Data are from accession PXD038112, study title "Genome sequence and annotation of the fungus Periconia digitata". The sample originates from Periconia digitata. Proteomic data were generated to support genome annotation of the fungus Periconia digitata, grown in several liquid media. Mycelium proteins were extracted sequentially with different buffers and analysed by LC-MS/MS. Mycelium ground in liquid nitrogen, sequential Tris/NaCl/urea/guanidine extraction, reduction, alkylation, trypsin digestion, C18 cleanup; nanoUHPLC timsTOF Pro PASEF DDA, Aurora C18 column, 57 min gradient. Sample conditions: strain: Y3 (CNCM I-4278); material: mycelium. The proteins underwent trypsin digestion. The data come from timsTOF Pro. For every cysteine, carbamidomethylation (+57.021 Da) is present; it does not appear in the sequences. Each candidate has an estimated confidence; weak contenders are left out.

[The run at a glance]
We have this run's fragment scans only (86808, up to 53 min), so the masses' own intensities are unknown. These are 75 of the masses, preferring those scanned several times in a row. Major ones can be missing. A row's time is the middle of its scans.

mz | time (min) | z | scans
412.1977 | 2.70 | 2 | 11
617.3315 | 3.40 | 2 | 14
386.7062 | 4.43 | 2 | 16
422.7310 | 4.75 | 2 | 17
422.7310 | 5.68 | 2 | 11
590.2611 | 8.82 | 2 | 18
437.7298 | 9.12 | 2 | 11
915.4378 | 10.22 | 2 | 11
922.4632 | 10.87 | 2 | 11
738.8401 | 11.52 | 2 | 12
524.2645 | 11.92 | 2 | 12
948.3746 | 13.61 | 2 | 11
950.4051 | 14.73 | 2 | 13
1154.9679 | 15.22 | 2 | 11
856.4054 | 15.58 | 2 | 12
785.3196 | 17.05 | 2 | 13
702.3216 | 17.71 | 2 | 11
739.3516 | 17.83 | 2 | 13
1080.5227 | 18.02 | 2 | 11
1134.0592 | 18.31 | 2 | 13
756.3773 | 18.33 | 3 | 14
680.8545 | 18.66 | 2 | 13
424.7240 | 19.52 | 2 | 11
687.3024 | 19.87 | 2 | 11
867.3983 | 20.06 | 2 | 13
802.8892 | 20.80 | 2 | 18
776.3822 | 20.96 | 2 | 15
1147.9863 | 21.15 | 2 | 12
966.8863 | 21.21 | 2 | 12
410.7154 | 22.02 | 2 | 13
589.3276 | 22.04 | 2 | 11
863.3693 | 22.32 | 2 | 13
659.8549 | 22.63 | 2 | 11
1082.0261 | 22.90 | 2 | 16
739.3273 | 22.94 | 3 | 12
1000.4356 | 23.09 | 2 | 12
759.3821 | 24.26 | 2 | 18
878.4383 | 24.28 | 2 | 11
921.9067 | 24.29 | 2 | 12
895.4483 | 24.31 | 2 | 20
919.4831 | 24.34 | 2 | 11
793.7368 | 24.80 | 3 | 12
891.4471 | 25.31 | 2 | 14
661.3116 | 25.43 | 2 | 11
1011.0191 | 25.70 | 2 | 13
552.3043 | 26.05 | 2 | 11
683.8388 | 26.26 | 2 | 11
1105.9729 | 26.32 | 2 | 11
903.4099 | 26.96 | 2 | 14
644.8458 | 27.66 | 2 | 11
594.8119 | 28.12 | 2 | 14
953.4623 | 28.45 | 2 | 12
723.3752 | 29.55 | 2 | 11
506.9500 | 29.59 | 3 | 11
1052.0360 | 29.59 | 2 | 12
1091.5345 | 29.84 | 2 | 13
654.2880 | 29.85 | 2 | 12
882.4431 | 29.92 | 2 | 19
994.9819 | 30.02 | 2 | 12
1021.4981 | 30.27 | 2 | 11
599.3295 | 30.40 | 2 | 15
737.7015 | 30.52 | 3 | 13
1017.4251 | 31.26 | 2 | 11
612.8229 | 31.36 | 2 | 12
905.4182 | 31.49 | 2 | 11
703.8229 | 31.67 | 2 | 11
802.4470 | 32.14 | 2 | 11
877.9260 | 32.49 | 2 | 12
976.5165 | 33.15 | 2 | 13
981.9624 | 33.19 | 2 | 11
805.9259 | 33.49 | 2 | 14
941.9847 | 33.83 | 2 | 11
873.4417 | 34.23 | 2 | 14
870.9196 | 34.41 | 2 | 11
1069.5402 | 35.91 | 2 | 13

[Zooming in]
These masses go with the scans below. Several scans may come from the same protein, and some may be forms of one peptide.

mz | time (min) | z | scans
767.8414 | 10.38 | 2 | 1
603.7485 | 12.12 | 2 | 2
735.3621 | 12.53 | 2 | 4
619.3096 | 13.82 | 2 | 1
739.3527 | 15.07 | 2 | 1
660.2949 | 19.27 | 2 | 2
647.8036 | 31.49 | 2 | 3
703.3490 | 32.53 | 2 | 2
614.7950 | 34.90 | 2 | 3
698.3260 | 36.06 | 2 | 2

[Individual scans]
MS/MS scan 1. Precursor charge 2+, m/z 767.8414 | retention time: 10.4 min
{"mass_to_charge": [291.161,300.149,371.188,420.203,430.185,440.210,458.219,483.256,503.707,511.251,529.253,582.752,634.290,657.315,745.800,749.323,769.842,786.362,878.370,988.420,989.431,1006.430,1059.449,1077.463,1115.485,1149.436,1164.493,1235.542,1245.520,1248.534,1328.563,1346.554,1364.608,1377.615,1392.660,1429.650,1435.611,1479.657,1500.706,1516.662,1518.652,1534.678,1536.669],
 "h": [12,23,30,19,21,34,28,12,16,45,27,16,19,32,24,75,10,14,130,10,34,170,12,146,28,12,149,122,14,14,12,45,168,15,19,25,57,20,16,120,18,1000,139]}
Interpretation: VAEASAQEDDVEGSK
ID confidence: 0.99
Also possible: n/a
Fragment ions: 1534.678 prec; 1006.430 y9; 1364.608 y13; 1164.493 y11; 1077.463 y10; 878.370 y8; 1235.542 y12; 749.323 y7; 1435.611 y14; 511.251 b6-H2O; 1346.554 y13-H2O; 440.210 b5-H2O; 657.315 b7; 371.188 b4; 1115.485 b11; 458.219 b5; 529.253 b6; 300.149 b3; 420.203 y4; 634.290 y6; 503.707 y9^2; 582.752 y11^2; 786.362 b8; 291.161 y3; 1059.449 y10-H2O; 988.420 y9-H2O

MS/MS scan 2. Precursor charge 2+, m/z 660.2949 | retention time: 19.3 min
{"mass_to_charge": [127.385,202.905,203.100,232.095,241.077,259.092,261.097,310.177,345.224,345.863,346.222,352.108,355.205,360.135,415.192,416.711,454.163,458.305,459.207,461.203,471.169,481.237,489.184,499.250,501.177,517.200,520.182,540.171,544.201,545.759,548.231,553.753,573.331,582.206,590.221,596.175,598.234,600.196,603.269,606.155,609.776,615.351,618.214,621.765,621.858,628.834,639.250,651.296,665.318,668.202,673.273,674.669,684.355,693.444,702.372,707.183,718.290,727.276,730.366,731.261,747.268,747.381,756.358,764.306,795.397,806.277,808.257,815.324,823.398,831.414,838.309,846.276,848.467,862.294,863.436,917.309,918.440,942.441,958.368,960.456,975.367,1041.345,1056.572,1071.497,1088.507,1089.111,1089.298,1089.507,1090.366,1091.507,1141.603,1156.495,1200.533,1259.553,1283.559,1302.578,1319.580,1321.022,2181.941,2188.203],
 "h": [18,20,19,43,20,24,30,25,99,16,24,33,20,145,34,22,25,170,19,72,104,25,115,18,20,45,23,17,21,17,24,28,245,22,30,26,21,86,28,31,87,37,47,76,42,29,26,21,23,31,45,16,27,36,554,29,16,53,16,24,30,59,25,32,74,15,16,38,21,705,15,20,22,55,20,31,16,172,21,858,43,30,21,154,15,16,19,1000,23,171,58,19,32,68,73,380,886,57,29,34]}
Interpretation: TEEEEEDLGLR
ID confidence: 0.99
Also possible: n/a
Fragment ions: 1089.507 y9; 1319.580 prec; 960.456 y8; 831.414 y7; 702.372 y6; 573.331 y5; 942.441 y8-H2O; 458.305 y4; 1071.497 y9-H2O; 360.135 b3; 489.184 b4; 471.169 b4-H2O; 345.224 y3; 609.776 y10^2; 862.294 b7; 618.214 b5; 975.367 b8; 1200.533 y10-H2O; 747.268 b6; 684.355 y6-H2O; 259.092 int. EE; 651.296 prec-H2O^2; 203.100 a2

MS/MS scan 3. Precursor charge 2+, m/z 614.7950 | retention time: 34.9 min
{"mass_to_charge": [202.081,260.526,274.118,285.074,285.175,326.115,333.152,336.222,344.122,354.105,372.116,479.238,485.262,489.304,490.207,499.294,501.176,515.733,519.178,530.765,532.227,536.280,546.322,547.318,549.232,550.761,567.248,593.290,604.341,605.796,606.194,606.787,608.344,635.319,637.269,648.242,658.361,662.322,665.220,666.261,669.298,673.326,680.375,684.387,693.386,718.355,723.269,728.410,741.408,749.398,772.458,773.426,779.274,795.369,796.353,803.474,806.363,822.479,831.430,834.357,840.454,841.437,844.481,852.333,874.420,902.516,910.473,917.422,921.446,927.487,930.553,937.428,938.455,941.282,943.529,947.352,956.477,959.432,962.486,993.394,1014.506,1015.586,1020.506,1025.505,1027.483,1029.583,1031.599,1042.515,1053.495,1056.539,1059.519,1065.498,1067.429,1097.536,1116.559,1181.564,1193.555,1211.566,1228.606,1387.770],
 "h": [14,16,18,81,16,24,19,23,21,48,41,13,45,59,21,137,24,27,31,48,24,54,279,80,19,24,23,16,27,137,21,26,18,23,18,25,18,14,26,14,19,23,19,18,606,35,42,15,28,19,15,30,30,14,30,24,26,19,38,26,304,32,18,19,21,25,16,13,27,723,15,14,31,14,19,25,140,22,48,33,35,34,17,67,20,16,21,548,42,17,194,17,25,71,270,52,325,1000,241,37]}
Interpretation: WDSFFGQLTK
ID confidence: 0.99
Also possible: n/a
Fragment ions: 927.487 y8; 693.386 y6; 1042.515 y9; 840.454 y7; 546.322 y5; 605.796 prec-H2O^2; 489.304 y4; 333.152 int. FGQ; 274.118 a2; 910.473 y8-NH3

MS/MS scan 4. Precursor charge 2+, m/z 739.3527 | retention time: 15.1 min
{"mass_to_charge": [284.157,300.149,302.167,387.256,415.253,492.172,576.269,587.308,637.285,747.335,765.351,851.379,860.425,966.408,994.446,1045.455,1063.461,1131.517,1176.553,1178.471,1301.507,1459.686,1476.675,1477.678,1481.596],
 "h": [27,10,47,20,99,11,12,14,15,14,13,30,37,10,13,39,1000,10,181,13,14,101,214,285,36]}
Interpretation: TTVIPDSSTGESAGR
ID confidence: 0.90
Also possible: n/a
Fragment ions: 1063.461 y11; 1176.553 y12; 415.253 b4; 302.167 b3; 1045.455 y11-H2O; 851.379 y9; 284.157 b3-H2O; 387.256 a4; 576.269 y6; 966.408 y10

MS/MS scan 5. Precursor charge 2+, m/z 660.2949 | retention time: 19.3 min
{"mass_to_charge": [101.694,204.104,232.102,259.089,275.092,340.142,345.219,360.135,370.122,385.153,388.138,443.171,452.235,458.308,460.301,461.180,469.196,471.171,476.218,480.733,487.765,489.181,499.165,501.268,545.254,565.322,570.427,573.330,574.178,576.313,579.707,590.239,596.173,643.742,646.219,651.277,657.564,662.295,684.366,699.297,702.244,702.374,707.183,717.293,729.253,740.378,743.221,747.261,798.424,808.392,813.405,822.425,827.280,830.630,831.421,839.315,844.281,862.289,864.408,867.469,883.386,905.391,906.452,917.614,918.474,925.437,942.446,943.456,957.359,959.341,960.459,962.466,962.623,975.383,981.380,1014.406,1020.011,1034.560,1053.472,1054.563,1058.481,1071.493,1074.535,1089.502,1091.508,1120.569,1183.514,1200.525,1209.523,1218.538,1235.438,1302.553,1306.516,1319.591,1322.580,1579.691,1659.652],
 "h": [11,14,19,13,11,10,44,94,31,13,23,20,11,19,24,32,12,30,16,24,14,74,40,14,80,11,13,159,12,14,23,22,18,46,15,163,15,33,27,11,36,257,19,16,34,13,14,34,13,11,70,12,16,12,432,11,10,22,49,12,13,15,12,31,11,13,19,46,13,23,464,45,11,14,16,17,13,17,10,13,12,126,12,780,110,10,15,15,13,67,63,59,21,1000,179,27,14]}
The same precursor as scan 2 and at about the same time. Shared peaks include that scan's b8, y3, y4, y5, y6, y7, y8 and y9.
Interpretation: TEEEEEDLGLR
ID confidence: 0.99
Also possible: n/a
Fragment ions: 1319.591 prec; 1089.502 y9; 960.459 y8; 831.421 y7; 702.374 y6; 573.330 y5; 1071.493 y9-H2O; 360.135 b3; 545.254 y9^2; 489.181 b4; 813.405 y7-H2O; 1218.538 y10; 345.219 y3; 729.253 b6-H2O; 747.261 b6; 471.171 b4-H2O; 684.366 y6-H2O; 480.733 y8^2; 862.289 b7; 942.446 y8-H2O; 458.308 y4; 1014.406 b9-H2O; 1200.525 y10-H2O; 975.383 b8; 957.359 b8-H2O; 259.089 int. EE; 844.281 b7-H2O

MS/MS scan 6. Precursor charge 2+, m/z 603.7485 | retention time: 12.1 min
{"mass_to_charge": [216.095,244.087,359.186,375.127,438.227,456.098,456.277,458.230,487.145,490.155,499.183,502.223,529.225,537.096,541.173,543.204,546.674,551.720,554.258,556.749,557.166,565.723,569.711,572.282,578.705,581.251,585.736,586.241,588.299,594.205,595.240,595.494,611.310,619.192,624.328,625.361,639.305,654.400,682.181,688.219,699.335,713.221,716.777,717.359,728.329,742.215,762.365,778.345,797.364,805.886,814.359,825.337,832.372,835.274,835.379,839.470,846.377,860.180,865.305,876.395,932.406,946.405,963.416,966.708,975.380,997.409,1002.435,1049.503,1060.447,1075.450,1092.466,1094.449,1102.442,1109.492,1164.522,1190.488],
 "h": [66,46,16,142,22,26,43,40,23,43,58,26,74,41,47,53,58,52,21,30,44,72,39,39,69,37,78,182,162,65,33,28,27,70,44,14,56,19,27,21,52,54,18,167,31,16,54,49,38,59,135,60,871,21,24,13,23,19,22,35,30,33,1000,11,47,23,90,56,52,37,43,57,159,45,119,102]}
Interpretation: NEMDENEGLR
ID confidence: 0.99
Also possible: n/a
Fragment ions: 963.416 y8; 832.372 y7; 717.359 y6; 588.299 y5; 375.127 b3; 814.359 y7-H2O; 619.192 b5; 216.095 a2; 699.335 y6-H2O; 244.087 b2; 490.155 b4; 1092.466 y9; 1075.450 y9-NH3; 946.405 y8-NH3; 595.240 prec-NH3^2; 359.186 y6^2

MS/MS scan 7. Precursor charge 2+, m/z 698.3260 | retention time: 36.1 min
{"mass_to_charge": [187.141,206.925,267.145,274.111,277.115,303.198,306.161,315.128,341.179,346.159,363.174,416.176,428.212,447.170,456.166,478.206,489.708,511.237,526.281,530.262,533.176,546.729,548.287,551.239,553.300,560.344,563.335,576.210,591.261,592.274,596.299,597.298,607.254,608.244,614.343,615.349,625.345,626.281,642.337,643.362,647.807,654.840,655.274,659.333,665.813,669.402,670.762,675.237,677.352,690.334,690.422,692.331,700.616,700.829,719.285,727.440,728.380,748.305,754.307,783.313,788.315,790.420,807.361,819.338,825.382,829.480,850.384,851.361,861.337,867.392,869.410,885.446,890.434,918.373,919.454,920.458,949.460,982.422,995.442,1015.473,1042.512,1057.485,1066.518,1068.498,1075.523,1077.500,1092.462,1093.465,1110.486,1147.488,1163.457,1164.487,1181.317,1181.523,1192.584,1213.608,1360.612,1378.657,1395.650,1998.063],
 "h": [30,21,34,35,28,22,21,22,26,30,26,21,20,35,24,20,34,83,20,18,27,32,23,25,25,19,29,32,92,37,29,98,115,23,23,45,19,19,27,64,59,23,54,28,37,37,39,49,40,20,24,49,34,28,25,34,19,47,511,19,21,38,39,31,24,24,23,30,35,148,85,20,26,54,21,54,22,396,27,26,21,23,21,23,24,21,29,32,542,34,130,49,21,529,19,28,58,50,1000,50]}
Interpretation: TLAQDLFEDMGR
ID confidence: 0.99
Also possible: n/a
Fragment ions: 1395.650 prec; 1110.486 y9; 1181.523 y10; 754.307 y6; 982.422 y8; 867.392 y7; 607.254 y5; 591.261 y10^2; 511.237 b5-H2O; 647.807 y11^2; 1164.487 y10-NH3; 1147.488 b10-NH3; 1093.465 y9-NH3; 546.729 y9-H2O^2; 346.159 y3-NH3; 187.141 a2; 1092.462 y9-H2O; 277.115 int. FE; 642.337 b6; 363.174 y3; 1015.473 b9-H2O; 614.343 a6; 850.384 y7-NH3; 315.128 int. AQD; 478.206 y4; 428.212 int. LAQD

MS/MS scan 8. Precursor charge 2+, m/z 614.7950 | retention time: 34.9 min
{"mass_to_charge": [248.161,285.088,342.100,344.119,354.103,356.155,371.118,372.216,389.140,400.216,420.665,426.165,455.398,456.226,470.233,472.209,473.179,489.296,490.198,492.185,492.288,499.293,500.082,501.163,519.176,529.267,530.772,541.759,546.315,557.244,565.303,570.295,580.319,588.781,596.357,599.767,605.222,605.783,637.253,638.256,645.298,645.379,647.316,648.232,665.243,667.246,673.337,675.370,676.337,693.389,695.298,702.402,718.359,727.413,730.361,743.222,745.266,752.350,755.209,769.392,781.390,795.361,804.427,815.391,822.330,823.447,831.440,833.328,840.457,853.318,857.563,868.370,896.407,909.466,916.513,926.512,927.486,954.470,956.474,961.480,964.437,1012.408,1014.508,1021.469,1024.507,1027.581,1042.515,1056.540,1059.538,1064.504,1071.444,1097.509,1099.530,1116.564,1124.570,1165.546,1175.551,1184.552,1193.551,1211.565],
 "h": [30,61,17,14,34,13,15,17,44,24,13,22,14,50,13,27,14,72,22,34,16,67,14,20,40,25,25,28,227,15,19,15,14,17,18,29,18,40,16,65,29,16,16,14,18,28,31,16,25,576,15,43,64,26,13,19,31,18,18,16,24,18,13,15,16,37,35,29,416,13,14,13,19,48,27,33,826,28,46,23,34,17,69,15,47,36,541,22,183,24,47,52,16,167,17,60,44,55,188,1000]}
Same precursor as scan 3 and at about the same time. Recurring here: scan 3's y4, y5, y6, y7, y8 and y9.
Interpretation: WDSFFGQLTK
ID confidence: 0.99
Also possible: n/a
Fragment ions: 927.486 y8; 693.389 y6; 1042.515 y9; 840.457 y7; 546.315 y5; 489.296 y4; 909.466 y8-H2O; 1024.507 y9-H2O; 389.140 b3; 605.783 prec-H2O^2; 823.447 y7-NH3; 964.437 b8-NH3; 248.161 y2; 1064.504 b9-H2O; 400.216 int. GQLT; 675.370 y6-H2O; 868.370 b7

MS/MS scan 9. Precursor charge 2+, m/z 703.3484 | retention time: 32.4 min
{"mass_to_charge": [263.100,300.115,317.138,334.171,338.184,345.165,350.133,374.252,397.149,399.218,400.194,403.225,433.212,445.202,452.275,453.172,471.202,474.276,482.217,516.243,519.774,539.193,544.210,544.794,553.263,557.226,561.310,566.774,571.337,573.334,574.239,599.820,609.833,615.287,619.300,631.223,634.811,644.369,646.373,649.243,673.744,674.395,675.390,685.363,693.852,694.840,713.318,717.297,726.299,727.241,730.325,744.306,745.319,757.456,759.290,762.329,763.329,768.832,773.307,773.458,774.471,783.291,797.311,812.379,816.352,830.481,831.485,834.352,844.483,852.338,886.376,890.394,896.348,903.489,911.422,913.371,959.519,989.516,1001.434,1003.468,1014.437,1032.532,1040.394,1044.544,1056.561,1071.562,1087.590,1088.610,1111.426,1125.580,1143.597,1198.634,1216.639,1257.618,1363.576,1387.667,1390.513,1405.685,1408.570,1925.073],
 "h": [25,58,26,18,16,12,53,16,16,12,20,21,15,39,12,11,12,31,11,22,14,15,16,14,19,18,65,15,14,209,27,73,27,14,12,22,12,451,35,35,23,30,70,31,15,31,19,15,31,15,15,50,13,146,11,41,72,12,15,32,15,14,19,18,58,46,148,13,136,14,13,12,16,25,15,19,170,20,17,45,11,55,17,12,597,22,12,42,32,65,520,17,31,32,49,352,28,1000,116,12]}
Interpretation: FDSPDSIAGLVER
ID confidence: 0.99
Also possible: n/a
Fragment ions: 1405.685 prec; 1056.561 y10; 1143.597 y11; 644.369 y6; 573.334 y5; 959.519 y9; 757.456 y7; 844.483 y8; 1125.580 y11-H2O; 300.115 int. DSP; 350.133 b3; 744.306 b7-H2O; 1003.468 b10; 762.329 b7; 649.243 b6; 694.840 prec-NH3^2; 263.100 b2; 403.225 y3; 519.774 y10-H2O^2; 890.394 b9
Likely also present: TSQQEGVLSLWR, charge 2, m/z 702.36; its peaks: 445.202 b4; 561.310 y4; 674.395 y5; 773.458 y6; 830.481 y7; 1087.590 y9

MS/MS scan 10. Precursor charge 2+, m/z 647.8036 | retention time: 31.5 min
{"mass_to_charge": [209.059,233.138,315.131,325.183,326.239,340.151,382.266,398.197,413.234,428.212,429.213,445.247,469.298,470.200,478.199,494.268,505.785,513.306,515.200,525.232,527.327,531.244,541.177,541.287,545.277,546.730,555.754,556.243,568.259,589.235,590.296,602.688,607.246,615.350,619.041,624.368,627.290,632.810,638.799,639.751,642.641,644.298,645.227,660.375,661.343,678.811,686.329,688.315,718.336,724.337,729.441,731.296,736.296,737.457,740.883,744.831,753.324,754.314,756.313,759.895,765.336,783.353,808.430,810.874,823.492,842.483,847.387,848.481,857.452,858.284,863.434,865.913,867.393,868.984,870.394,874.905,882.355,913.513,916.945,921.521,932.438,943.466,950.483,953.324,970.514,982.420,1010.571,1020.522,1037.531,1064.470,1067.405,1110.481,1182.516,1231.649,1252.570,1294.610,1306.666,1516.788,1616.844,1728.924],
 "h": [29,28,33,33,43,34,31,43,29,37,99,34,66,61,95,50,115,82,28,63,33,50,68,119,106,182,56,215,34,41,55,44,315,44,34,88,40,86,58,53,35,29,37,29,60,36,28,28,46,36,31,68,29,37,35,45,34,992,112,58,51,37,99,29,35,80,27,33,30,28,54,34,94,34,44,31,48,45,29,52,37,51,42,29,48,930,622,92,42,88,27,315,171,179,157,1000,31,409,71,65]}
Against scan 7, the neutral mass is about 101.04 Da lighter. Recurring here: scan 7's y4, y5, y6, y7, y8 and y9. Moved by the same mass: scan 7's b6 to 541.287 (b5 here).
Interpretation: LAQDLFEDMGR
ID confidence: 0.99
Also possible: n/a
Fragment ions: 754.314 y6; 982.420 y8; 1110.481 y9; 607.246 y5; 546.730 y9-H2O^2; 541.287 b5; 478.199 y4; 867.393 y7; 638.799 prec-H2O^2; 555.754 y9^2; 589.235 y5-H2O; 428.212 b4; 932.438 b8; 736.296 y6-H2O

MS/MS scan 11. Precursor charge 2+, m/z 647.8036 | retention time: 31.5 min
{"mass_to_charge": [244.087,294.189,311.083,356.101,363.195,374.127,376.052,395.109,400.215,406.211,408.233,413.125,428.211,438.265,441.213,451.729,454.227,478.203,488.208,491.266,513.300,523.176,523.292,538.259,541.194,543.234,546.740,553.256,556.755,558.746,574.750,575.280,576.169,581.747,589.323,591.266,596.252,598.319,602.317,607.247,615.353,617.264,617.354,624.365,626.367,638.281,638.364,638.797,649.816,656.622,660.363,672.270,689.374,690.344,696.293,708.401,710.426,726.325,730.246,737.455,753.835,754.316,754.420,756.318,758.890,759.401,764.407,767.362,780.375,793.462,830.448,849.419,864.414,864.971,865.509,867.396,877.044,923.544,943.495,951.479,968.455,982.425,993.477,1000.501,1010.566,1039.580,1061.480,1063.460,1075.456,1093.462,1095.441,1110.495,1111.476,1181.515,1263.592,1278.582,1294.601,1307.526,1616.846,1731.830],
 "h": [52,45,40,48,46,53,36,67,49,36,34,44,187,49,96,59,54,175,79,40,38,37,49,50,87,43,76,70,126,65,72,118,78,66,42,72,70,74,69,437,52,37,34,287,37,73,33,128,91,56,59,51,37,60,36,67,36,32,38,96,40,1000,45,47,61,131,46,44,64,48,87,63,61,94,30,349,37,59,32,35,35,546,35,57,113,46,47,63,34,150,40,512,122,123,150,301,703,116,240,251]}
The same precursor as scan 10 and at about the same time. The peaks in common include that scan's b4, y4, y5, y6, y7, y8 and y9.
Interpretation: LAQDLFEDMGR
ID confidence: 0.99
Also possible: n/a
Fragment ions: 754.316 y6; 1294.601 prec; 982.425 y8; 1110.495 y9; 607.247 y5; 867.396 y7; 428.211 b4; 478.203 y4; 1093.462 y9-NH3; 638.797 prec-H2O^2; 1181.515 y10; 546.740 y9-H2O^2; 591.266 y10^2; 1063.460 b9; 400.215 a4; 523.292 b5-H2O

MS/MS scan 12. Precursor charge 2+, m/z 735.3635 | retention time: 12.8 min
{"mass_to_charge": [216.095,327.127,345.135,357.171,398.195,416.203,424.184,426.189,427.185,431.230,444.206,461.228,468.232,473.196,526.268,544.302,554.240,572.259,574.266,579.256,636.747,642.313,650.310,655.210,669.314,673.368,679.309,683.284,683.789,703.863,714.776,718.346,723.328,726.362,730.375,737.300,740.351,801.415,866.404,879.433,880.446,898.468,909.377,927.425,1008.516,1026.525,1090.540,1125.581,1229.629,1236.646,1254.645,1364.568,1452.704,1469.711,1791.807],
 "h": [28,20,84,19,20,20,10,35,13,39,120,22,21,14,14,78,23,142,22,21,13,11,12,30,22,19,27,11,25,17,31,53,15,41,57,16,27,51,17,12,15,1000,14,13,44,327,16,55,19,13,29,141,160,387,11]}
Interpretation: NTEVQPAGEIQQR
ID confidence: 0.99
Also possible: n/a
Fragment ions: 898.468 y8; 1026.525 y9; 572.259 b5; 444.206 b4; 345.135 b3; 730.375 y6; 1125.581 y10; 801.415 y7; 1008.516 y9-H2O; 726.362 prec-H2O^2; 431.230 y3; 426.189 b4-H2O; 1254.645 y11; 216.095 b2; 740.351 b7; 669.314 b6; 327.127 b3-H2O; 357.171 int. EVQ; 673.368 y5; 723.328 b7-NH3; 880.446 y8-H2O; 909.377 b9-NH3; 427.185 b4-NH3; 1236.646 y11-H2O

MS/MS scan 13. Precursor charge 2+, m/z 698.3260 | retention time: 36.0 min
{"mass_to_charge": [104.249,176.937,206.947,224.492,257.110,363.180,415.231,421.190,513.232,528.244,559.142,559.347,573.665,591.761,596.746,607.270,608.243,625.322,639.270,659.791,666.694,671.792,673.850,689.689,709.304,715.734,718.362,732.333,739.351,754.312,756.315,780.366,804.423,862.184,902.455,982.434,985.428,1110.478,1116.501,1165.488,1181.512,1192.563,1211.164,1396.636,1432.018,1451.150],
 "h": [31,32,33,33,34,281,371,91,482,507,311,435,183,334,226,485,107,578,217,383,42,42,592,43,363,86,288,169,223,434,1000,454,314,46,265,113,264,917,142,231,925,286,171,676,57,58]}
The same precursor as scan 7 and at about the same time. Shared peaks include scan 7's y3, y6, y8, y9 and y10.
Interpretation: TLAQDLFEDMGR
ID confidence: 0.90
Also possible: n/a
Fragment ions: 1181.512 y10; 1110.478 y9; 625.322 b6-NH3; 754.312 y6; 363.180 y3; 982.434 y8

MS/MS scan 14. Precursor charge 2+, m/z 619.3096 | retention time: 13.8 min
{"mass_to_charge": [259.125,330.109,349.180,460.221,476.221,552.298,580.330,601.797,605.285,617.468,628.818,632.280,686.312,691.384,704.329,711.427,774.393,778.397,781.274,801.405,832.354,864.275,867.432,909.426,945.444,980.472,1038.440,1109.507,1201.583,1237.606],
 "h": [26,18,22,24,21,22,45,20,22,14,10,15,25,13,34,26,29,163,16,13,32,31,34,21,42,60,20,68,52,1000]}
Interpretation: KEAMPEIYEK
ID confidence: 0.99
Also possible: n/a
Fragment ions: 1237.606 prec; 778.397 y6; 1109.507 y9; 980.472 y8; 945.444 b8-NH3; 259.125 y2-NH3; 686.312 b6; 460.221 b4; 552.298 y4; 909.426 y7

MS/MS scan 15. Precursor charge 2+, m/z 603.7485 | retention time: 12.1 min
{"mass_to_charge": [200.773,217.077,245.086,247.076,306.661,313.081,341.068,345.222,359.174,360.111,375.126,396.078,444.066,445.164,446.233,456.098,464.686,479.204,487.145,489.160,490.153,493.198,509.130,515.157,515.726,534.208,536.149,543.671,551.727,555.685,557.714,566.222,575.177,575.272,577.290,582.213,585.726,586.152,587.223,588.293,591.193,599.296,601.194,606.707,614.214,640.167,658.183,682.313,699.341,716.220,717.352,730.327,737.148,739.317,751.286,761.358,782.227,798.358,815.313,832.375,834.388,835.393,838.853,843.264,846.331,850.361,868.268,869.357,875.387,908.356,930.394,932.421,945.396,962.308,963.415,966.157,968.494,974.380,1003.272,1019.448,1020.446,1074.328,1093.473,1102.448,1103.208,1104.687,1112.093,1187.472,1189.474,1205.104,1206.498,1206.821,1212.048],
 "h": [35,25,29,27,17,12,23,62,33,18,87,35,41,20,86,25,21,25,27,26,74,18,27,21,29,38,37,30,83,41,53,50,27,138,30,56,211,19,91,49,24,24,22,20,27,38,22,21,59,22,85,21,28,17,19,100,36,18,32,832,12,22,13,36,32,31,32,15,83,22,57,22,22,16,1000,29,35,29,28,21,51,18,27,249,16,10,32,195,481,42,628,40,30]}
Same precursor as scan 6 and at about the same time. Recurring here: that scan's b3, b4, y6, y7 and y8.
Interpretation: NEMDENEGLR
ID confidence: 0.90
Also possible: n/a
Fragment ions: 963.415 y8; 832.375 y7; 1206.498 prec; 375.126 b3; 717.352 y6; 490.153 b4; 345.222 y3; 699.341 y6-H2O; 359.174 y6^2; 716.220 b6-NH3; 945.396 y8-H2O; 601.194 b5-H2O

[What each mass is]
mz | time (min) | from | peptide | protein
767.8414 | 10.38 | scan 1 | VAEASAQEDDVEGSK | Zinc finger ZPR1-type domain-containing protein (A0A9W4U1Z1)
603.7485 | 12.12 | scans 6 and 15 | NEMDENEGLR | Gag1-like clamp domain-containing protein (A0A9W4UQN3)
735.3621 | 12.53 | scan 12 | NTEVQPAGEIQQR | Zinc finger ZPR1-type domain-containing protein (A0A9W4U1Z1)
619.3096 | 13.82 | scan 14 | KEAMPEIYEK | Zinc finger ZPR1-type domain-containing protein (A0A9W4U1Z1)
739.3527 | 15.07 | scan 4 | TTVIPDSSTGESAGR | Gag1-like clamp domain-containing protein (A0A9W4UQN3)
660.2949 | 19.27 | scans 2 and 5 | TEEEEEDLGLR | Zinc finger ZPR1-type domain-containing protein (A0A9W4U1Z1)
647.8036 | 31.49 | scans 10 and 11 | LAQDLFEDMGR | Zinc finger ZPR1-type domain-containing protein (A0A9W4U1Z1)
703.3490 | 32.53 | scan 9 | FDSPDSIAGLVER | Gag1-like clamp domain-containing protein (A0A9W4UQN3)
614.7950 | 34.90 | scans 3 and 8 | WDSFFGQLTK | Zinc finger ZPR1-type domain-containing protein (A0A9W4U1Z1)
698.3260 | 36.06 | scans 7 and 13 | TLAQDLFEDMGR | Zinc finger ZPR1-type domain-containing protein (A0A9W4U1Z1)

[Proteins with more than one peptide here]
- Scans 1, 2, 3, 5, 7, 8, 10, 11, 12, 13 and 14: 7 peptides of Zinc finger ZPR1-type domain-containing protein (PDIGIT_LOCUS540, A0A9W4U1Z1). These scans cover residues 5-16, 18-32, 77-89, 153-162, 406-415 and 456-466 of its 492 residues.
- Scans 4, 6, 9 and 15: 3 peptides of Gag1-like clamp domain-containing protein (PDIGIT_LOCUS12372, A0A9W4UQN3). These scans cover residues 84-96, 111-120 and 156-170 of its 393 residues.